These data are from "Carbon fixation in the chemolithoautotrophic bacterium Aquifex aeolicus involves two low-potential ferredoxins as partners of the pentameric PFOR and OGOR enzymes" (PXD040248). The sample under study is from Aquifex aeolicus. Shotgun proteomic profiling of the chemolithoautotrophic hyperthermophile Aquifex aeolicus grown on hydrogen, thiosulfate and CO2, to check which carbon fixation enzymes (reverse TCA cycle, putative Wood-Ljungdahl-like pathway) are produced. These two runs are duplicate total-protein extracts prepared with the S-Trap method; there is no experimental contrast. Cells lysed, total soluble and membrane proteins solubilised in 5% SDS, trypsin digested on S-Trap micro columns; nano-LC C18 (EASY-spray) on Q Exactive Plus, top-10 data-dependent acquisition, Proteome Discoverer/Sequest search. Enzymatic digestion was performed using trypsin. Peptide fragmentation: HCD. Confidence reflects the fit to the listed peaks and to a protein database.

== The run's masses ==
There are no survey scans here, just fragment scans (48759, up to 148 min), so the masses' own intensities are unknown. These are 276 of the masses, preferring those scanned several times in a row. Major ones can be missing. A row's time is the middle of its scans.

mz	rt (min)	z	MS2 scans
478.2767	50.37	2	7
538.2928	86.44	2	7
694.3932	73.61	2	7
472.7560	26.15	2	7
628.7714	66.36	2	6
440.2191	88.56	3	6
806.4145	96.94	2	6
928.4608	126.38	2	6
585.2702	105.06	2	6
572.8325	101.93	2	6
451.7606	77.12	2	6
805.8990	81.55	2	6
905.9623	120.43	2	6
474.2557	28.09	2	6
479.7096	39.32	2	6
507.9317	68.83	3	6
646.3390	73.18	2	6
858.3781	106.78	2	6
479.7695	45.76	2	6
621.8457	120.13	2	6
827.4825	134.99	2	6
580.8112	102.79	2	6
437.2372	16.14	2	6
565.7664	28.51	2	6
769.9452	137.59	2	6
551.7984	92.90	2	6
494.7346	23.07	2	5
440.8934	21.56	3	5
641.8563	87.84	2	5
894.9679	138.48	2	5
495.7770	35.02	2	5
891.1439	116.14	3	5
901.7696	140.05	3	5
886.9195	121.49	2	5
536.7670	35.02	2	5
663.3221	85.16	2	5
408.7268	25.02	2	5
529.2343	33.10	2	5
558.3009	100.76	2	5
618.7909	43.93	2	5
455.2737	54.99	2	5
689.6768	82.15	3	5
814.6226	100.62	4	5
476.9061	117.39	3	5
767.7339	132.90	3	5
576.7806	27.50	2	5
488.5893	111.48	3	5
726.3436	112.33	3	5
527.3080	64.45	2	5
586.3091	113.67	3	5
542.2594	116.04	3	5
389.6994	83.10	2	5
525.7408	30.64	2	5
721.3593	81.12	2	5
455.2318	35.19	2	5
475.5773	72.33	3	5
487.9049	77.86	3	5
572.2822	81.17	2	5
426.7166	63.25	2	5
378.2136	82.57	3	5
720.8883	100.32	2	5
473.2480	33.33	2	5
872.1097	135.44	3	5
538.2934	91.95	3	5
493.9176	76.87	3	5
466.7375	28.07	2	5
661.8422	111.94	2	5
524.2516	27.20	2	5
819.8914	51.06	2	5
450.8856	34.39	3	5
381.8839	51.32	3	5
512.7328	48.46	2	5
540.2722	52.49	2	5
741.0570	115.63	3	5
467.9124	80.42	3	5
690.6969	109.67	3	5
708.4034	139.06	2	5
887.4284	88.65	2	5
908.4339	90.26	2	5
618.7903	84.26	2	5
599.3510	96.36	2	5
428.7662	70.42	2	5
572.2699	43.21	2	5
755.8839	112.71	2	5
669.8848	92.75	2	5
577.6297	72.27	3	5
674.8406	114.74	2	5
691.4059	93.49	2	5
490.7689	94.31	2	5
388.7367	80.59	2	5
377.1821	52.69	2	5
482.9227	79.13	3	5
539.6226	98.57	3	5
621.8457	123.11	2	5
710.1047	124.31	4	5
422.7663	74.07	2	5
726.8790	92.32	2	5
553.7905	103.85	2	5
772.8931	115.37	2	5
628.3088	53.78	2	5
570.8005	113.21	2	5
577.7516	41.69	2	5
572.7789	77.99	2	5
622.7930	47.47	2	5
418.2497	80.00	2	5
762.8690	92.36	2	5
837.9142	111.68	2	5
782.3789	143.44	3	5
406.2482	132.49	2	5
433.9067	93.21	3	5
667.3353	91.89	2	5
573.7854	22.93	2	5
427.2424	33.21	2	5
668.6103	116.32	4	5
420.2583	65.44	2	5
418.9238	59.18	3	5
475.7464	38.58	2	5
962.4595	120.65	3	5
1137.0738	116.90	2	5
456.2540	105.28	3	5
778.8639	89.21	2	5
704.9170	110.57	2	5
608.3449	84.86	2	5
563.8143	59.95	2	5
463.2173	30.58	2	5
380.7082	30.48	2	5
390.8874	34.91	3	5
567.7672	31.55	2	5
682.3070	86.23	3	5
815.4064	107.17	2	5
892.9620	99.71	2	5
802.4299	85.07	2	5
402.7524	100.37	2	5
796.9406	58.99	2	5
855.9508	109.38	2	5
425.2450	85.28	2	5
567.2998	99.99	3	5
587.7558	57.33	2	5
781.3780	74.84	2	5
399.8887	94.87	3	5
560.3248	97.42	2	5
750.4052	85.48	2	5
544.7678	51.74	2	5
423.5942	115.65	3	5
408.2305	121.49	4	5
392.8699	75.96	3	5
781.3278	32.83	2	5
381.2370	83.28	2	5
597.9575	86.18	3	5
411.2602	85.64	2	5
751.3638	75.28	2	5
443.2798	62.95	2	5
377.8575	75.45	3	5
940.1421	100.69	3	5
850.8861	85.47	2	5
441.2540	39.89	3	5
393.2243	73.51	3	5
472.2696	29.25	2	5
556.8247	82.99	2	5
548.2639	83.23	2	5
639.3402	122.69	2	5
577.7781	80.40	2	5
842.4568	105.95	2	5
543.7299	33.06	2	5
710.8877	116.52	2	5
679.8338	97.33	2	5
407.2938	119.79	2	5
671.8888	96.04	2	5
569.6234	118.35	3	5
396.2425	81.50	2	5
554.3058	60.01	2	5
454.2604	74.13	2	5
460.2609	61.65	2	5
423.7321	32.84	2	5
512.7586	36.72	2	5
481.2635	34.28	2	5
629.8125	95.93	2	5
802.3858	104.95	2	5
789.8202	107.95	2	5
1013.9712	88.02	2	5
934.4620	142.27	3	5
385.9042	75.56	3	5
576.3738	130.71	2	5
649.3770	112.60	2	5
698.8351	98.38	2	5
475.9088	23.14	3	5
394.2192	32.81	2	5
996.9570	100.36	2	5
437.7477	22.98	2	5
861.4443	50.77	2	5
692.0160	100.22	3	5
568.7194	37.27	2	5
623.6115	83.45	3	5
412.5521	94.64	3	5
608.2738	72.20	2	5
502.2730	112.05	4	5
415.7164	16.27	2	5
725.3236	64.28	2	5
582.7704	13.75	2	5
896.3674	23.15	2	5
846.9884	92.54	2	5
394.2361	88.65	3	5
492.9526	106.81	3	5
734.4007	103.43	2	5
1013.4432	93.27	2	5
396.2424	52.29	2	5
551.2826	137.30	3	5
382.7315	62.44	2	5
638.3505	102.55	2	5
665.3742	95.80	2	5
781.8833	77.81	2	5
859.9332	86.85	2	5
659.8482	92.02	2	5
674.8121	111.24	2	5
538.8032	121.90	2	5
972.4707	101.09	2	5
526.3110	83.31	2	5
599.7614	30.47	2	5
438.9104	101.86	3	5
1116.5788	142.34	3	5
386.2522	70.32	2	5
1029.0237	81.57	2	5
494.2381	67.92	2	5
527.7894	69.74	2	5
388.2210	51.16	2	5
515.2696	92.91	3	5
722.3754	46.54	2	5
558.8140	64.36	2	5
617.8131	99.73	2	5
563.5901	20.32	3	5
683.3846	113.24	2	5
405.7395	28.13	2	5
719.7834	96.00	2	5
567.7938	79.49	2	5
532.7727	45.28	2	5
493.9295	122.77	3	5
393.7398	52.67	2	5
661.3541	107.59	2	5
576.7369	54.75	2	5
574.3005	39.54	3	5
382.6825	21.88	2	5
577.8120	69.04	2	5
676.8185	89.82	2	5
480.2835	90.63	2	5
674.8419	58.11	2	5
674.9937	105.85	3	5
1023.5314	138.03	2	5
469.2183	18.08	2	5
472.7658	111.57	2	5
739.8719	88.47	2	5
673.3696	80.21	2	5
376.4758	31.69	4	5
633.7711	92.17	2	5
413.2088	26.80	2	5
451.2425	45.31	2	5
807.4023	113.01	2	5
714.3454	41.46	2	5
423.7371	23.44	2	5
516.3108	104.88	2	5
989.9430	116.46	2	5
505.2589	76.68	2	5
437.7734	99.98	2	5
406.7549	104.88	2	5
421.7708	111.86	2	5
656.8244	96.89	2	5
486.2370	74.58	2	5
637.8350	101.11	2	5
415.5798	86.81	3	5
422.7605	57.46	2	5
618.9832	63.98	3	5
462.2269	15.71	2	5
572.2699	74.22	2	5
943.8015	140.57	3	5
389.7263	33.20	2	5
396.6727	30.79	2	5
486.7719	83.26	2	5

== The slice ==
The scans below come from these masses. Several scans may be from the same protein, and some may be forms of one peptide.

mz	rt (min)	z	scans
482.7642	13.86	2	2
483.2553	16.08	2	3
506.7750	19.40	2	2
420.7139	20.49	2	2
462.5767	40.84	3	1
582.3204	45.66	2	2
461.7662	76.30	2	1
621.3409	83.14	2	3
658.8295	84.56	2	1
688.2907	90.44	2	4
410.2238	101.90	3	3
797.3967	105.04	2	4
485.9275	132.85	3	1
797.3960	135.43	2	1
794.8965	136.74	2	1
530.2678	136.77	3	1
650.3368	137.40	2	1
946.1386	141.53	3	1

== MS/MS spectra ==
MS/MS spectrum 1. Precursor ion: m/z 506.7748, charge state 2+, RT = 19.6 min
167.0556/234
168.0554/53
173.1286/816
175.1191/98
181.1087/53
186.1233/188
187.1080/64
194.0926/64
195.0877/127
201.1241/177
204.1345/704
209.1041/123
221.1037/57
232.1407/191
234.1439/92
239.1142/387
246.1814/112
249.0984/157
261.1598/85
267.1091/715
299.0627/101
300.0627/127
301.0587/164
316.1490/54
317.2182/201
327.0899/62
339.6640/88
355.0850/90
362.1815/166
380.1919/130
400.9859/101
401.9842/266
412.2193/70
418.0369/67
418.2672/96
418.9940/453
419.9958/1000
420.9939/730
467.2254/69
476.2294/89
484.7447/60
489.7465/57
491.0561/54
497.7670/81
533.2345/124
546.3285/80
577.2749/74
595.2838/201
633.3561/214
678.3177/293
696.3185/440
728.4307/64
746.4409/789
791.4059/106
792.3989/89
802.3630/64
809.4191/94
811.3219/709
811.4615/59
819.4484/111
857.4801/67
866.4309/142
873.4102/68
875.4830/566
Proposed peptides:
- HELSQTLGK [0.99]
What each peak is:
746.44  y7
267.11  b2
204.13  y2
875.48  y8
239.11  a2
678.32  b6-H2O
633.36  y6
595.28  b5
317.22  y3
186.12  y2-H2O
201.12  y4-NH3++
362.18  b3-H2O
249.10  b2-H2O
866.43  b8
380.19  b3
791.41  b7-H2O
418.27  y4
809.42  b7
339.66  b6-H2O++
497.77  precursor-H2O++
546.33  y5
577.27  b5-H2O
467.23  b4
857.48  y8-H2O
187.11  y2-NH3
728.43  y7-H2O

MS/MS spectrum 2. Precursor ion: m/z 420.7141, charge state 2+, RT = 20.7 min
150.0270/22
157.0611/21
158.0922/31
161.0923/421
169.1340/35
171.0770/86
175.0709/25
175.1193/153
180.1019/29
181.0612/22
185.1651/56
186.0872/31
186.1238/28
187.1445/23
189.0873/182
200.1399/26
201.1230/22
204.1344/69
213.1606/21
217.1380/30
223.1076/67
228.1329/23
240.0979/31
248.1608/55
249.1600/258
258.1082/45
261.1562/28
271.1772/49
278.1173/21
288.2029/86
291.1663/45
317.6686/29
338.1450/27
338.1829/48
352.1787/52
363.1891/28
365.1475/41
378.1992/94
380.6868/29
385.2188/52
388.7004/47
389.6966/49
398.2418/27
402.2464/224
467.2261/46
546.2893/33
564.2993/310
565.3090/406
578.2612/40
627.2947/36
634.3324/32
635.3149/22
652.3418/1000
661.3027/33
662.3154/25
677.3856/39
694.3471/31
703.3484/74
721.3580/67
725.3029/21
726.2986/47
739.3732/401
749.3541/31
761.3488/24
Proposed peptides:
- TSSYNLR [0.99]
What each peak is:
652.34  y5
161.09  a2
565.31  y4
739.37  y6
402.25  y3
189.09  b2
175.12  y1
171.08  b2-H2O
288.20  y2
721.36  y6-H2O
385.22  y3-NH3
271.18  y2-NH3
258.11  b3-H2O
365.15  internal SYN
634.33  y5-H2O
158.09  y1-NH3
317.67  y5-H2O++
200.14  internal NL-CO
175.07  internal SS
228.13  internal NL
635.31  y5-NH3
157.06  internal SS-H2O

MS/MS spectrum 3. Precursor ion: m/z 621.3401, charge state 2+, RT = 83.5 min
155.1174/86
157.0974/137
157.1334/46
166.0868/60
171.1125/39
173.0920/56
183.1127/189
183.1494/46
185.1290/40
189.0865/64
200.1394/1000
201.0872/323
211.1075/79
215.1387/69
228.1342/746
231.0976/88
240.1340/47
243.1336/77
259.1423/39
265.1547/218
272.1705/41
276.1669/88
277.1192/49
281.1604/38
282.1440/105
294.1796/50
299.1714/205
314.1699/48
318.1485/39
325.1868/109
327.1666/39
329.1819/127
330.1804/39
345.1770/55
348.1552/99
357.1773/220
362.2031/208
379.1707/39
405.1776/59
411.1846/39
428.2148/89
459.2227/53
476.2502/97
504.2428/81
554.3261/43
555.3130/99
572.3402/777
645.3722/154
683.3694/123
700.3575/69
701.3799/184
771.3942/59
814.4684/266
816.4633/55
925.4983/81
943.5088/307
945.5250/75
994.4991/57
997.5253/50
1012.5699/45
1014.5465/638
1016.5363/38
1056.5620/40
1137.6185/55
Proposed peptides:
- NLAELEPINTK [0.99]
What each peak is:
200.14  a2
572.34  y5
228.13  b2
1014.55  y9
201.09  internal AE
943.51  y8
814.47  y7
362.20  y3
299.17  b3
701.38  y6
329.18  internal INT
683.37  y6-H2O
325.19  internal PIN
282.14  b3-NH3
555.31  y5-NH3
428.21  b4
925.50  y8-H2O
211.11  b2-NH3
243.13  internal EL
215.14  internal EL-CO
173.09  internal AE-CO
345.18  y3-NH3
997.53  y9-NH3
314.17  internal LAE
157.13  internal LA-CO
554.33  y5-H2O
185.13  internal LA
411.18  b4-NH3
281.16  b3-H2O

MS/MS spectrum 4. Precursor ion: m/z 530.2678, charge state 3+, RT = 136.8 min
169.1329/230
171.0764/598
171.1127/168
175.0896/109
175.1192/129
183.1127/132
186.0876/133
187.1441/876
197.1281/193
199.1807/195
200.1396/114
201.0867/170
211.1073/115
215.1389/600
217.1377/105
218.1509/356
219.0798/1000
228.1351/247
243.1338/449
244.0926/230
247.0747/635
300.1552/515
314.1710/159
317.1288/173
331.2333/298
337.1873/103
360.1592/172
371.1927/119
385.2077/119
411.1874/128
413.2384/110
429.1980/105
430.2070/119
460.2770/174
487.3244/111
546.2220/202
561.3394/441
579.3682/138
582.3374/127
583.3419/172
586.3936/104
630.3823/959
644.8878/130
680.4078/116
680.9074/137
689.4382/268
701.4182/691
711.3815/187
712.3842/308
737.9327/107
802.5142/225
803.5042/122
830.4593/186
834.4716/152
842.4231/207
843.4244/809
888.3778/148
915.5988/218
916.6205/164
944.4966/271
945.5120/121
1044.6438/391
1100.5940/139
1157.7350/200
Proposed peptides:
- DMLEGVNEAVAEIAK [0.99]
What each peak is:
219.08  a2
630.38  y6
701.42  y7
247.07  b2
300.16  internal LEG
218.15  y2
331.23  y3
944.50  y9
546.22  b5
830.46  y8
460.28  y4
360.16  b3
314.17  internal AEI
888.38  b8
1100.59  y11
385.21  internal AEIA
371.19  internal EAVA
200.14  y2-H2O
413.24  internal VAEI
Another precursor seems to contribute: INAMIELLKPFGIK, charge 3, m/z 529.65; its peaks: b2 228.14, y5 561.34, y6 689.44, y7 802.51, y8 915.60, y9 1044.64, y10 1157.74

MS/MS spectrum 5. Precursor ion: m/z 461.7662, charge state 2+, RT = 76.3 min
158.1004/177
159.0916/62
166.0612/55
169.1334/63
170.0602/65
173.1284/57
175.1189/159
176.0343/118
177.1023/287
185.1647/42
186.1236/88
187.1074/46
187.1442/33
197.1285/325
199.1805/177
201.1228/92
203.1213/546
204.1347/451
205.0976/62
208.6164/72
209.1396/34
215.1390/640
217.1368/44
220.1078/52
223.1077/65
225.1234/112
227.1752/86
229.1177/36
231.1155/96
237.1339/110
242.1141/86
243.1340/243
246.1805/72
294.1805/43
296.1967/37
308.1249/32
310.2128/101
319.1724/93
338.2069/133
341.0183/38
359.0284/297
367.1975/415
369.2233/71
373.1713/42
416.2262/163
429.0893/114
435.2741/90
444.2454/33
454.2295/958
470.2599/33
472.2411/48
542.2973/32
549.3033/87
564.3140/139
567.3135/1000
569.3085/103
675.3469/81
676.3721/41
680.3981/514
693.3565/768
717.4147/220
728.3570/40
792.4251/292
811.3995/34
Proposed peptides:
- ELILSYGK [0.99]
What each peak is:
567.31  y5
454.23  y4
215.14  a2
680.40  y6
204.13  y2
367.20  y3
243.13  b2
199.18  internal LI-CO
338.21  b3-H2O
225.12  b2-H2O
201.12  internal LS
186.12  y2-H2O
549.30  y5-H2O
227.18  internal LI
173.13  internal LS-CO
187.11  y2-NH3
308.12  internal SYG

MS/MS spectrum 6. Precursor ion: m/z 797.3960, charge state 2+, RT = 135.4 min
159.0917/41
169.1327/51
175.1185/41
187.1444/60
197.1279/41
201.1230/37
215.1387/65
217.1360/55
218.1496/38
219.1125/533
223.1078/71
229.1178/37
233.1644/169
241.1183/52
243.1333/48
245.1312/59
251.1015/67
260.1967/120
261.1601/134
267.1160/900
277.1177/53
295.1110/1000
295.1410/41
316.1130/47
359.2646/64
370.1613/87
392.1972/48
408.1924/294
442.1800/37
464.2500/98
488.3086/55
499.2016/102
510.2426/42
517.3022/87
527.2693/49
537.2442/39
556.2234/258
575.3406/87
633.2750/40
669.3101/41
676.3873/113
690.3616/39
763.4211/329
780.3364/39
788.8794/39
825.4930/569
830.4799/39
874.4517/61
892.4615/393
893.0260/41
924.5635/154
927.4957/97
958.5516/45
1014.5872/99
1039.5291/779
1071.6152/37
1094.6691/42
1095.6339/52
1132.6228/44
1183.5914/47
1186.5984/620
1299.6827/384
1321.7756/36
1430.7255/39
Proposed peptides:
- YMLFFESTSEVLK [0.99]
What each peak is:
295.11  b2
267.12  a2
1039.53  y9
1186.60  y10
892.46  y8
1299.68  y11
763.42  y7
408.19  b3
233.16  internal LF-CO
261.16  internal LF
260.20  y2
676.39  y6
575.34  y5
359.26  y3
874.45  y8-H2O
245.13  internal ML
217.14  internal ML-CO
488.31  y4
277.12  internal FE
392.20  internal MLF
788.88  precursor-NH3++
1430.73  y12
201.12  internal EV-CO
229.12  internal EV

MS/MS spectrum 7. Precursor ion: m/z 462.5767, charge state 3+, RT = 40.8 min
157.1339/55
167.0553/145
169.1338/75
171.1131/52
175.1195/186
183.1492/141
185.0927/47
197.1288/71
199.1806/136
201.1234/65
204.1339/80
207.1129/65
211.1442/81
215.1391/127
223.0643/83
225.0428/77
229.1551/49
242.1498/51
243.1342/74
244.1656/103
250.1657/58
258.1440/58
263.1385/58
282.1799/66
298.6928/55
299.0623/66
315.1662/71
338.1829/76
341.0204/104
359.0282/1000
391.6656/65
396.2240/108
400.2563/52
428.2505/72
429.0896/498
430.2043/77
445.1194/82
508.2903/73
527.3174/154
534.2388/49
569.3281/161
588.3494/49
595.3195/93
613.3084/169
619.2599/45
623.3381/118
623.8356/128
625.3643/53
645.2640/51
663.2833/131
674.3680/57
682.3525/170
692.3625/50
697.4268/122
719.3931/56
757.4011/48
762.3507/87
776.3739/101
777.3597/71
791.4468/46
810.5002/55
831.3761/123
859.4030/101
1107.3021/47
Proposed peptides:
- GKEIVPVEEEEK [0.90]
What each peak is:
527.32  b5
663.28  y5
859.40  y7
762.35  y6
430.20  y7++
428.25  b4
315.17  b3
258.14  y2-H2O
400.26  a4
534.24  y4

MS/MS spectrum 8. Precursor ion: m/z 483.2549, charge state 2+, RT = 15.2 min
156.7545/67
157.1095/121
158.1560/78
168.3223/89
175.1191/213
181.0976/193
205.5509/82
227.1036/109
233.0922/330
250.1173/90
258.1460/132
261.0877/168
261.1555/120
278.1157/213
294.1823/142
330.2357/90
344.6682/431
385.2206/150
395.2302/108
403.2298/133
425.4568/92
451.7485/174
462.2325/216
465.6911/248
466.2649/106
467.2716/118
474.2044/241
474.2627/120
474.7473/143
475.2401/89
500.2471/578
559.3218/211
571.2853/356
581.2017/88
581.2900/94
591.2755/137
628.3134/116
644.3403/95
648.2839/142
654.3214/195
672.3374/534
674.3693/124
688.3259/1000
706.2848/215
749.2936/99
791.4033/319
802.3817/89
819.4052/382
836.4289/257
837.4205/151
Proposed peptides:
- RVEN(+0.98)ATFK [0.99]
What each peak is:
500.25  b4
672.34  b6
819.41  b7
571.29  b5
791.40  y7-H2O
654.32  b6-H2O
385.22  b3
474.75  precursor-NH3++
294.18  y2
395.23  y3
466.26  y4
644.34  a6
581.29  y5
802.38  b7-NH3

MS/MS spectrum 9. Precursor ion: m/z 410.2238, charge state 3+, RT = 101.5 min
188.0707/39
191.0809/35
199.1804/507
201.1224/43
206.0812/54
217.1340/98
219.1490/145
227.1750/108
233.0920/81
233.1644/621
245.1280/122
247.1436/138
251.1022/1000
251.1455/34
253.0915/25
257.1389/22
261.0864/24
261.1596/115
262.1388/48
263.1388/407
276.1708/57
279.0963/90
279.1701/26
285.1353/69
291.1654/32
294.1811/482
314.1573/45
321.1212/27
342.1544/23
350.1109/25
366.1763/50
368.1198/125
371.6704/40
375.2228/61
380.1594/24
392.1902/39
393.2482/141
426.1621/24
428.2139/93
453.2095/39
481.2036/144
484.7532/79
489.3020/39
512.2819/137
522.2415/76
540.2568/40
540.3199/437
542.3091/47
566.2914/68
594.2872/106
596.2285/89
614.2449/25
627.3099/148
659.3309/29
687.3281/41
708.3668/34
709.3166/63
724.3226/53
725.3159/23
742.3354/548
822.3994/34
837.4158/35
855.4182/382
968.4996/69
Proposed peptides:
- FILLDDHLDK [0.99]
What each peak is:
233.16  a2
742.34  y6
855.42  y7
627.31  y5
481.20  internal LDDH
512.28  y4
368.12  internal DDH
261.16  b2
428.21  y7++
484.75  y8++
968.50  y8
375.22  y3
724.32  y6-H2O
366.18  internal DHL
262.14  y2
314.16  y5++
371.67  y6++
837.42  y7-H2O

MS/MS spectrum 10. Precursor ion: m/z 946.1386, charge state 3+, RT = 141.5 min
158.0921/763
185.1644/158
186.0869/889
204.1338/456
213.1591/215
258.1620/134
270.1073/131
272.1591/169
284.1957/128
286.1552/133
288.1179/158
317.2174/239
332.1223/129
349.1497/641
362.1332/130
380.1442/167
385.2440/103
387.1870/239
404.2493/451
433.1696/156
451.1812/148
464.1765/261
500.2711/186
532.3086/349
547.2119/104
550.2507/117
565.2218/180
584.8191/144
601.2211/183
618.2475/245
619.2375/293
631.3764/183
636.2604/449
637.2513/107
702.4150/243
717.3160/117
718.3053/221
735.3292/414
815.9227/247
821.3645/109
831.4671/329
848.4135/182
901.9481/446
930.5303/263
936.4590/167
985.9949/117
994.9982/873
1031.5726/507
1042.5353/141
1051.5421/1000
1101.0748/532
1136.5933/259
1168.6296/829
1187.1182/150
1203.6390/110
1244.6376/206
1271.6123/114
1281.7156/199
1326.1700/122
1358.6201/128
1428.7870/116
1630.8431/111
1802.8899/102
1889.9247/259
Proposed peptides:
- NAYDTAVLVSGDSDFIHTVEAVQSLGK [0.99]
What each peak is:
1051.54  y20++
186.09  b2
995.00  y19++
1168.63  y11
158.09  a2
349.15  b3
1101.07  y21++
1031.57  y10
204.13  y2
404.25  y4
636.26  b6
901.95  y17++
735.33  b7
532.31  y5
619.24  b6-NH3
930.53  y9
464.18  b4
1136.59  y22++
1889.92  y18
815.92  y15++
618.25  b6-H2O
702.42  y7
317.22  y3
387.19  internal DTAV
718.31  b7-NH3
213.16  internal VL
1244.64  y24++
1281.72  y12
631.38  y6
848.41  b8
565.22  b5
272.16  internal TAV
380.14  internal YDT
936.46  y18-H2O++
288.12  internal DTA
185.16  internal VL-CO
1187.12  y23++
451.18  internal AYDT
584.82  y11++
1042.54  y20-H2O++
270.11  internal DTA-H2O
362.13  internal YDT-H2O
332.12  b3-NH3
284.20  internal AVL
1326.17  y25++
717.32  b7-H2O
985.99  y19-H2O++
1428.79  y13
1630.84  y15
547.21  b5-H2O
385.24  internal TAVL
1802.89  y17

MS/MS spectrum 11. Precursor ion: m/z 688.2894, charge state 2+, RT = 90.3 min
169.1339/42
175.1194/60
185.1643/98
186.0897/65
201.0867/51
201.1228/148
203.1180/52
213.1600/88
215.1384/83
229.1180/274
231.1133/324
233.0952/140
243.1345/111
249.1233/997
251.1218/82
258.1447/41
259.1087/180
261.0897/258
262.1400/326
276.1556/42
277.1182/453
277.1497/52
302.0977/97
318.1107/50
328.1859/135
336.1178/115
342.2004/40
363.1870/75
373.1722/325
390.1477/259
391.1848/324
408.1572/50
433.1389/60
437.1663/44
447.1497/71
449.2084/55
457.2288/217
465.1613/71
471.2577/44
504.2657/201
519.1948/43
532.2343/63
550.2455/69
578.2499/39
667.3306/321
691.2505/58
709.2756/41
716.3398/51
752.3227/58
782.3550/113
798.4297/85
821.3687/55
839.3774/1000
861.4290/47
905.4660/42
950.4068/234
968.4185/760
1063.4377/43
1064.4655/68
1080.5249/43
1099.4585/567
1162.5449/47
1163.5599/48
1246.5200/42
Proposed peptides:
- EFMEGDYIEDK [0.99]
What each peak is:
839.38  y7
249.12  a2
968.42  y8
1099.46  y9
277.12  b2
262.14  y2
373.17  y3-H2O
391.18  y3
667.33  y5
390.15  b3-H2O
261.09  internal ME
950.41  y8-H2O
504.27  y4
259.11  b2-H2O
233.10  internal ME-CO
336.12  internal GDY
782.36  y6
243.13  internal IE
302.10  internal EGD
215.14  internal IE-CO
465.16  internal EGDY
433.14  internal MEGD
821.37  y7-H2O
318.11  internal MEG
408.16  b3
519.19  b4-H2O
1246.52  y10

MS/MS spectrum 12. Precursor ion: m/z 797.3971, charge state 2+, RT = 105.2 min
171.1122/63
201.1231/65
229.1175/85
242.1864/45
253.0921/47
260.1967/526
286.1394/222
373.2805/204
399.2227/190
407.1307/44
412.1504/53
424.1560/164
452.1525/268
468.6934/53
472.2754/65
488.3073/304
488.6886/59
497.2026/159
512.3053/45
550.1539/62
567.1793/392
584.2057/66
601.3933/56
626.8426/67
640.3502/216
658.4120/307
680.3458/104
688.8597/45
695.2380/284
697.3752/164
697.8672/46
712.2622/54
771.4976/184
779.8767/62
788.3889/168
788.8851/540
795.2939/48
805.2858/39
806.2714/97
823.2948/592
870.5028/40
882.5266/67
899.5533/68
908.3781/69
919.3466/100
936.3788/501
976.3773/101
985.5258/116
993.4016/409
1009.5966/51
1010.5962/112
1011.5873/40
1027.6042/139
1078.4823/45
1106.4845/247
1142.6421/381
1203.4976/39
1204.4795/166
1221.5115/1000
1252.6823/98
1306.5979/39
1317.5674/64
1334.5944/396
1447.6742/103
Proposed peptides:
- YMLFFESTSEVLK [0.75]
What each peak is:
788.89  precursor-NH3++
260.20  y2
1334.59  b11
488.31  y4
1106.48  b9
788.39  precursor-H2O++
1447.67  b12
1078.48  a9
242.19  y2-H2O
1306.60  a11

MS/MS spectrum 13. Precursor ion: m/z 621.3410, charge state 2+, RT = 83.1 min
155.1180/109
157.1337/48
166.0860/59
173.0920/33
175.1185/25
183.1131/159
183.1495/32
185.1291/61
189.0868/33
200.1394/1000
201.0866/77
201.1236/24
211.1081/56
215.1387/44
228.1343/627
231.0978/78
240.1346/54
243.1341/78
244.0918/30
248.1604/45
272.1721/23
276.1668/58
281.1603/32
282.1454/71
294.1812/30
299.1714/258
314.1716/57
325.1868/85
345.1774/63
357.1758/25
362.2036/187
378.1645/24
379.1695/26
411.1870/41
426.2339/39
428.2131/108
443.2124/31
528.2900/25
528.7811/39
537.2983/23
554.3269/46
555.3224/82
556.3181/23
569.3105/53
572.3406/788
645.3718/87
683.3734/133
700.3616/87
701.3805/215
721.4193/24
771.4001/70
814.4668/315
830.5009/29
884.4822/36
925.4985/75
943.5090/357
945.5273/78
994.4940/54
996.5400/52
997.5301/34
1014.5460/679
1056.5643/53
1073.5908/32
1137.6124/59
The same precursor as scan 3 and at about the same time. Recurring here: that scan's b3, b4, y3, y5, y6, y7, y8 and y9.
Proposed peptides:
- NLAELEPINTK [0.99]
What each peak is:
200.14  a2
572.34  y5
1014.55  y9
228.13  b2
943.51  y8
814.47  y7
299.17  b3
701.38  y6
362.20  y3
683.37  y6-H2O
428.21  b4
325.19  internal PIN
243.13  internal EL
201.09  internal AE
925.50  y8-H2O
282.15  b3-NH3
345.18  y3-NH3
185.13  internal LA
314.17  internal LAE
211.11  b2-NH3
996.54  y9-H2O
157.13  internal LA-CO
554.33  y5-H2O
248.16  y2
215.14  internal EL-CO
411.19  b4-NH3
426.23  internal PINT
173.09  internal AE-CO
281.16  b3-H2O
443.21  internal AELE

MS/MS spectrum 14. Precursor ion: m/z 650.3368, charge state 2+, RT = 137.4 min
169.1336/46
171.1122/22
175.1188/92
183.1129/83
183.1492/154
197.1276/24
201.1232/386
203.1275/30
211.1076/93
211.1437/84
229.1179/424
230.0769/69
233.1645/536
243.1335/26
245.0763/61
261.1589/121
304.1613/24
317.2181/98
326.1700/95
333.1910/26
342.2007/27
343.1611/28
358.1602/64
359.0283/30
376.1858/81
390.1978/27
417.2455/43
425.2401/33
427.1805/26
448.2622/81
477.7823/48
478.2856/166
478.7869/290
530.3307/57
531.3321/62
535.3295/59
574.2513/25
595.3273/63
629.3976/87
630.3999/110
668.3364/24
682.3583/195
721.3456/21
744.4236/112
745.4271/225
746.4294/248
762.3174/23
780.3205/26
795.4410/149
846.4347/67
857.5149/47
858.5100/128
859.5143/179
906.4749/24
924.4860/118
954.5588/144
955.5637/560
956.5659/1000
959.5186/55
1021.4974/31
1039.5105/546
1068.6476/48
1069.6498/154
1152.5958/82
Proposed peptides:
- FLDELSFMGIK [0.99]
What each peak is:
1039.51  y9
233.16  a2
682.36  y6
795.44  y7
261.16  b2
924.49  y8
317.22  y3
1152.60  y10
376.19  b3
448.26  y4
358.16  internal LDE
595.33  y5
1021.50  y9-H2O
906.47  y8-H2O

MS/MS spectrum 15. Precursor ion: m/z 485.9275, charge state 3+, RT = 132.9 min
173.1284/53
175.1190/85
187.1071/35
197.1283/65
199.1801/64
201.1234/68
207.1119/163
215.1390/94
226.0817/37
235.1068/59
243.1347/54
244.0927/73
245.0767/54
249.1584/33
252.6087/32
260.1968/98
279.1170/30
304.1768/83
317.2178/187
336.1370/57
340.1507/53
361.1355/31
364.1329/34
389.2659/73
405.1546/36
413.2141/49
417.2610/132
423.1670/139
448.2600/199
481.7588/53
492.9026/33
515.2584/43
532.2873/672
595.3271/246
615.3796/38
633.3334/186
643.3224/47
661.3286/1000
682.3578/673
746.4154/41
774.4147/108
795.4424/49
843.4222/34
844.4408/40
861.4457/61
Compared with scan 14, this peptide measures about 156.10 Da heavier. The peaks in common include scan 14's y3, y4, y5, y6 and y7. Shifted by that mass: that scan's b2 to 417.26 (b3 here), b3 to 532.29 (b4 here).
Proposed peptides:
- RFLDELSFMGIK [0.99]
What each peak is:
661.33  b5
682.36  y6
532.29  b4
595.33  y5
448.26  y4
317.22  y3
633.33  a5
207.11  internal SF-CO
423.17  internal SFMG
417.26  b3
774.41  b6
260.20  y2
215.14  internal EL-CO
304.18  b2
389.27  a3
201.12  internal LS
861.45  b7
235.11  internal SF
336.14  internal FMG
243.13  internal EL
245.08  internal DE
173.13  internal LS-CO
795.44  y7
643.32  b5-H2O
515.26  b4-NH3
746.42  a6
279.12  internal FM

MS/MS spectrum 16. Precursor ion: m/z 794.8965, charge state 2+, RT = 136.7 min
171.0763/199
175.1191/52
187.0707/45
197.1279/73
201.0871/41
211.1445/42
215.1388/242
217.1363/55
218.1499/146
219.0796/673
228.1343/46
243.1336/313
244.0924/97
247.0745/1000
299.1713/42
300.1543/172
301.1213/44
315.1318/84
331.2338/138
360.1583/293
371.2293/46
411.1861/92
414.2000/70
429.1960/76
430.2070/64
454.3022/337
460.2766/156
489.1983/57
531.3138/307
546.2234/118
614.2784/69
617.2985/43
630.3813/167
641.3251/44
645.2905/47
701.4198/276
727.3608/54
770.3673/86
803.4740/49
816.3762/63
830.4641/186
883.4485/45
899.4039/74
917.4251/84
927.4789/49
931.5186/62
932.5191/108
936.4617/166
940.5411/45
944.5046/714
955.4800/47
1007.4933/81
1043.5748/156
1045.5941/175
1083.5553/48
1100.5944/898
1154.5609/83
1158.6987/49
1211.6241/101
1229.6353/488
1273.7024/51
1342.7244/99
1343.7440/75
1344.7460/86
The same neutral mass as scan 4, at another charge and at about the same time. Recurring here: scan 4's y2, y3, y4, y6, y7, y8, y9 and y11.
Proposed peptides:
- DMLEGVNEAVAEIAK [0.99]
What each peak is:
247.07  b2
1100.59  y11
944.50  y9
219.08  a2
1229.64  y12
243.13  internal LE
531.31  y5
360.16  b3
701.42  y7
215.14  internal LE-CO
830.46  y8
300.15  internal LEG
630.38  y6
460.28  y4
1043.57  y10
218.15  y2
331.23  y3
546.22  b5
1211.62  y12-H2O
1342.72  y13
244.09  internal NE
315.13  internal NEA
414.20  internal VNEA
489.20  b4
927.48  y9-NH3
645.29  b6
187.07  internal EG
617.30  a6
201.09  internal EA

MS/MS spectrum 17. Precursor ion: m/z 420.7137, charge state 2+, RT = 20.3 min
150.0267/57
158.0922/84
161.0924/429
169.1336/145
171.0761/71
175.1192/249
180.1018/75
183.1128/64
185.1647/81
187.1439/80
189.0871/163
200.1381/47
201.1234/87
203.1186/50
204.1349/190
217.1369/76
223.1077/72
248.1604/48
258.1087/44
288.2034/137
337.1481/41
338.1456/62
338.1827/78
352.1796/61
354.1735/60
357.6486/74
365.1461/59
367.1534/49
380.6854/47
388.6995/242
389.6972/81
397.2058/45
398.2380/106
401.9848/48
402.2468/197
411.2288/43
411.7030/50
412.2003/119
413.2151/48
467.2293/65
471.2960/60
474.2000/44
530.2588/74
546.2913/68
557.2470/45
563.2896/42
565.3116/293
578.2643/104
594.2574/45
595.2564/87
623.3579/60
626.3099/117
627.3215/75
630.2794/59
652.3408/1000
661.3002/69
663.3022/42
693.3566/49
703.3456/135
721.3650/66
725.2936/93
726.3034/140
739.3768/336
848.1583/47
Same precursor as scan 2 and at about the same time. The peaks in common include scan 2's b2, y1, y2, y3, y4, y5 and y6.
Proposed peptides:
- TSSYNLR [0.99]
What each peak is:
652.34  y5
161.09  a2
739.38  y6
565.31  y4
175.12  y1
402.25  y3
189.09  b2
288.20  y2
412.20  precursor-NH3++
158.09  y1-NH3
171.08  b2-H2O
721.37  y6-H2O
365.15  internal SYN
258.11  b3-H2O

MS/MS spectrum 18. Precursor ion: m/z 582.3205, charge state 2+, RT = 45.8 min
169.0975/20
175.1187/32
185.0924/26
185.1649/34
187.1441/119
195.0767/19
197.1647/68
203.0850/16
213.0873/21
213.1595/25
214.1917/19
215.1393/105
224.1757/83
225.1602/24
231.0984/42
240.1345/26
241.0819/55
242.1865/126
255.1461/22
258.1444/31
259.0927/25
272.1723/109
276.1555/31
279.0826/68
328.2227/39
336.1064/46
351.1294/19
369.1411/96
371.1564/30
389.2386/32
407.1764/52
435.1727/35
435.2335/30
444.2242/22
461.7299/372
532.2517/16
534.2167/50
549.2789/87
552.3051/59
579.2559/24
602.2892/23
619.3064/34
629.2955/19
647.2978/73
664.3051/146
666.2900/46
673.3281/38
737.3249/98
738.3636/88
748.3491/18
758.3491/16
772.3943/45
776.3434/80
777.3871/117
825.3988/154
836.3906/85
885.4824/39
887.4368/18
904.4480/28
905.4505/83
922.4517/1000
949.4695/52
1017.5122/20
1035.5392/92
Proposed peptides:
- KLPSGEYLEK [0.99]
What each peak is:
922.45  y8
461.73  y8++
825.40  y7
242.19  b2
1035.54  y9
738.36  y6
224.18  b2-H2O
552.31  y4
534.22  internal PSGEY
389.24  y3
276.16  y2
258.14  y2-H2O
371.16  internal PSGE
904.45  y8-H2O
185.09  internal PS
225.16  b2-NH3
214.19  a2
Another precursor seems to contribute: EEQLDNYPR, charge 2, m/z 582.27; its peaks: y1 175.12, b2 259.09, y2 272.17, y3 435.23, y4 549.28, y5 664.31, y6 777.39, y7 905.45

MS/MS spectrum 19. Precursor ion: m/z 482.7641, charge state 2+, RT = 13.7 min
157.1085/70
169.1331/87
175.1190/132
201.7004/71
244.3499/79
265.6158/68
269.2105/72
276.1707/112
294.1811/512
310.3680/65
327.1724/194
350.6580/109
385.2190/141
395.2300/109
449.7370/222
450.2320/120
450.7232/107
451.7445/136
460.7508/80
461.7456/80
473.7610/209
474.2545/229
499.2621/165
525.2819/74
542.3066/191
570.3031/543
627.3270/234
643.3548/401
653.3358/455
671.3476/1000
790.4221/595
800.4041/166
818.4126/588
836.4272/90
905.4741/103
Compared with scan 8, the neutral mass is about 0.98 Da lighter. Shared peaks include scan 8's b3, y2 and y3. Shifted by that mass: that scan's b4 to 499.26, b5 to 570.30, b6 to 671.35, b7 to 818.41.
Proposed peptides:
- RVENATFK [0.99]
What each peak is:
671.35  b6
790.42  a7
818.41  b7
570.30  b5
294.18  y2
653.34  b6-H2O
643.35  a6
474.25  precursor-NH3++
473.76  precursor-H2O++
327.17  b6-H2O++
542.31  a5
800.40  b7-H2O
499.26  b4
385.22  b3
276.17  y2-H2O
395.23  y3

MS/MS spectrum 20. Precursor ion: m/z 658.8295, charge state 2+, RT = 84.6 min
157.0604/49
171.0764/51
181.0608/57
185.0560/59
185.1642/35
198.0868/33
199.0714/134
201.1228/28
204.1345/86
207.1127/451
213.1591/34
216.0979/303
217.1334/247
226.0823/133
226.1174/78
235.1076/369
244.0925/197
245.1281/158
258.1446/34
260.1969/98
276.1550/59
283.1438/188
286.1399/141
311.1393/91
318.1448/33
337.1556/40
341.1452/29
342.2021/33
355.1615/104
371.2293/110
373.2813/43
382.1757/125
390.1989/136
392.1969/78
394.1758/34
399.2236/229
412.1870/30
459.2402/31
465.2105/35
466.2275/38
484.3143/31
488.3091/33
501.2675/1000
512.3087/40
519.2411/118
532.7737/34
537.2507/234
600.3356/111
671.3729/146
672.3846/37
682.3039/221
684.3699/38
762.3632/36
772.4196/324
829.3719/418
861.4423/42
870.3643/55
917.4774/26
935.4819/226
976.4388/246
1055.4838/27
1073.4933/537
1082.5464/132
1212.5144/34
Proposed peptides:
- AYFYTAVPQEK [0.99]
What each peak is:
501.27  y4
207.11  a2
235.11  b2
772.42  y7
935.48  y8
671.37  y6
1082.55  y9
382.18  b3
600.34  y5
355.16  internal PQE
276.16  y2
258.14  y2-H2O
532.77  y9-H2O++
394.18  internal FYT-H2O
459.24  y8-H2O++
412.19  internal FYT
917.48  y8-H2O
Another precursor seems to contribute: NEPFFYEGEGK, charge 2, m/z 658.79; its peaks: y2 204.13, b2 244.09, b3 341.15, y4 390.20, y5 519.24, y6 682.30, y7 829.37, y8 976.44, y9 1073.49

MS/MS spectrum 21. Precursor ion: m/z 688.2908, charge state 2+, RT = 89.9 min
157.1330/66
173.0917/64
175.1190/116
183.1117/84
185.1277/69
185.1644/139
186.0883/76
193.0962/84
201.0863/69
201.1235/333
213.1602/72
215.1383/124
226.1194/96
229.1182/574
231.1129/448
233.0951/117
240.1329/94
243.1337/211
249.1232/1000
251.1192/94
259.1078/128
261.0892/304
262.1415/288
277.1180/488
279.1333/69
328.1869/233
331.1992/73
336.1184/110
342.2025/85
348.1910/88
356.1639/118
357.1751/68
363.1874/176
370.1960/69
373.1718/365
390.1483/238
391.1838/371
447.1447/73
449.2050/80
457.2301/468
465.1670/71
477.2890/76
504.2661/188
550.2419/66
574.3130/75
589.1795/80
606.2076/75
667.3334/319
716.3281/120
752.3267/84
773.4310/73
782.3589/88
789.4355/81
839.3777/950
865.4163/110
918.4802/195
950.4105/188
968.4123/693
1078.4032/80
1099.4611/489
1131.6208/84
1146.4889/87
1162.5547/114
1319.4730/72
The same precursor as scan 11 and at about the same time. Recurring here: that scan's y2, y3, y4, y5, y6, y7, y8 and y9.
Proposed peptides:
- EFMEGDYIEDK [0.99]
What each peak is:
249.12  a2
839.38  y7
968.41  y8
1099.46  y9
277.12  b2
391.18  y3
373.17  y3-H2O
667.33  y5
261.09  internal ME
262.14  y2
390.15  b3-H2O
243.13  internal IE
950.41  y8-H2O
504.27  y4
259.11  b2-H2O
215.14  internal IE-CO
233.10  internal ME-CO
336.12  internal GDY
782.36  y6
449.21  internal GDYI
550.24  y9++

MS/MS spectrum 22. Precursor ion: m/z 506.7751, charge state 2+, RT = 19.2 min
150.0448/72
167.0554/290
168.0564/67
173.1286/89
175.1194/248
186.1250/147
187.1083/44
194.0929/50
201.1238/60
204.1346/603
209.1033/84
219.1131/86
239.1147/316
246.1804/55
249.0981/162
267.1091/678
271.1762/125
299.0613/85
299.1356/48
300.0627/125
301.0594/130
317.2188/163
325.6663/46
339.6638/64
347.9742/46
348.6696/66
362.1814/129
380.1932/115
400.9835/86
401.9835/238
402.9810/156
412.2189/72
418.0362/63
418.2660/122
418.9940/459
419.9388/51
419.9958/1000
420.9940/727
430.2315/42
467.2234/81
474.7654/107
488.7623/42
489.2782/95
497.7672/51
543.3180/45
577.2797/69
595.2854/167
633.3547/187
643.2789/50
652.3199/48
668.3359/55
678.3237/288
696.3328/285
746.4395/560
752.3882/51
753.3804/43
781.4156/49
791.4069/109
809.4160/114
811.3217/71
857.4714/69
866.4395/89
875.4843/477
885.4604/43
The same precursor as scan 1 and at about the same time. Recurring here: scan 1's b7, b8, y2, y3, y4, y6, y7 and y8.
Proposed peptides:
- HELSQTLGK [0.99]
What each peak is:
267.11  b2
204.13  y2
746.44  y7
875.48  y8
239.11  a2
678.32  b6-H2O
696.33  b6
633.35  y6
595.29  b5
317.22  y3
249.10  b2-H2O
186.13  y2-H2O
362.18  b3-H2O
418.27  y4
380.19  b3
809.42  b7
791.41  b7-H2O
866.44  b8
467.22  b4
857.47  y8-H2O
348.67  b6++
339.66  b6-H2O++
201.12  y4-NH3++
668.34  a6
497.77  precursor-H2O++
781.42  a7
187.11  y2-NH3
430.23  internal LSQT

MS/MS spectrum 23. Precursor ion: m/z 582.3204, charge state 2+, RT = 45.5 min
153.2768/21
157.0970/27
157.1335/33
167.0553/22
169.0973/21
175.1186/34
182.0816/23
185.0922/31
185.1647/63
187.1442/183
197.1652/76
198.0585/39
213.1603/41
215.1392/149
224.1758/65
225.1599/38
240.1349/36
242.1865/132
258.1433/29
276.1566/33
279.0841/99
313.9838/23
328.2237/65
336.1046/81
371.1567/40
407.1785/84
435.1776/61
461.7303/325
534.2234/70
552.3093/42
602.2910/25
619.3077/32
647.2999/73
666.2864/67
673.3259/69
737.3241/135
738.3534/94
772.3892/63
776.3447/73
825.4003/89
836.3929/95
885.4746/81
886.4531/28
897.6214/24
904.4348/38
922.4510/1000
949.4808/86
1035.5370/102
Same precursor as scan 18 and at about the same time. The peaks in common include scan 18's b2, y2, y4, y7, y8, y8++ and y9.
Proposed peptides:
- KLPSGEYLEK [0.99]
What each peak is:
922.45  y8
461.73  y8++
242.19  b2
1035.54  y9
825.40  y7
647.30  internal PSGEYL
534.22  internal PSGEY
224.18  b2-H2O
552.31  y4
371.16  internal PSGE
225.16  b2-NH3
904.43  y8-H2O
276.16  y2
185.09  internal PS
258.14  y2-H2O
157.10  internal PS-CO

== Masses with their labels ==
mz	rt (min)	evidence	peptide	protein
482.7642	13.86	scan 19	RVENATFK	NYN domain-containing protein (O66579)
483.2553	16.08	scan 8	RVEN(+0.98)ATFK	NYN domain-containing protein (O66579)
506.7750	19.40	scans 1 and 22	HELSQTLGK	Uncharacterized protein (O66526)
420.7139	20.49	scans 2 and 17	TSSYNLR	NYN domain-containing protein (O66579)
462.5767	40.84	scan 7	GKEIVPVEEEEK	NYN domain-containing protein (O66579)
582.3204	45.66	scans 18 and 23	KLPSGEYLEK	NYN domain-containing protein (O66579)
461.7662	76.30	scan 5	ELILSYGK	Uncharacterized protein (O66526)
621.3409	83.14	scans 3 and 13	NLAELEPINTK	Uncharacterized protein (O66526)
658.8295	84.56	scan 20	AYFYTAVPQEK	NYN domain-containing protein (O66579)
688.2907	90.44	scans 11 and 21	EFMEGDYIEDK	Uncharacterized protein (O66526)
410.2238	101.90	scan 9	FILLDDHLDK	NYN domain-containing protein (O66579)
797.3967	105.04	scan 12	YMLFFESTSEVLK (uncertain)	Uncharacterized protein (O66526), if the peptide is right
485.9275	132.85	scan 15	RFLDELSFMGIK	NYN domain-containing protein (O66579)
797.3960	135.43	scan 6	YMLFFESTSEVLK	Uncharacterized protein (O66526)
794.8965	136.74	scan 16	DMLEGVNEAVAEIAK	Uncharacterized protein (O66526)
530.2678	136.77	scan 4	DMLEGVNEAVAEIAK	Uncharacterized protein (O66526)
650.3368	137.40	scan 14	FLDELSFMGIK	NYN domain-containing protein (O66579)
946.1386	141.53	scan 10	NAYDTAVLVSGDSDFIHTVEAVQSLGK	NYN domain-containing protein (O66579)

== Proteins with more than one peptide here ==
- Scans 1, 3, 4, 5, 6, 11, 13, 16, 21 and 22: 6 peptides of Uncharacterized protein (aq_126, O66526). These scans cover residues 9-27, 58-72 and 85-117 of its 147 residues. Scan 12 may belong here too.
- Scans 2, 7, 8, 9, 10, 14, 15, 17, 18, 19, 20 and 23: 9 peptides of NYN domain-containing protein (aq_200, O66579). These scans cover residues 43-53, 70-81, 89-98, 115-149, 151-157, 163-172 and 179-190 of its 208 residues.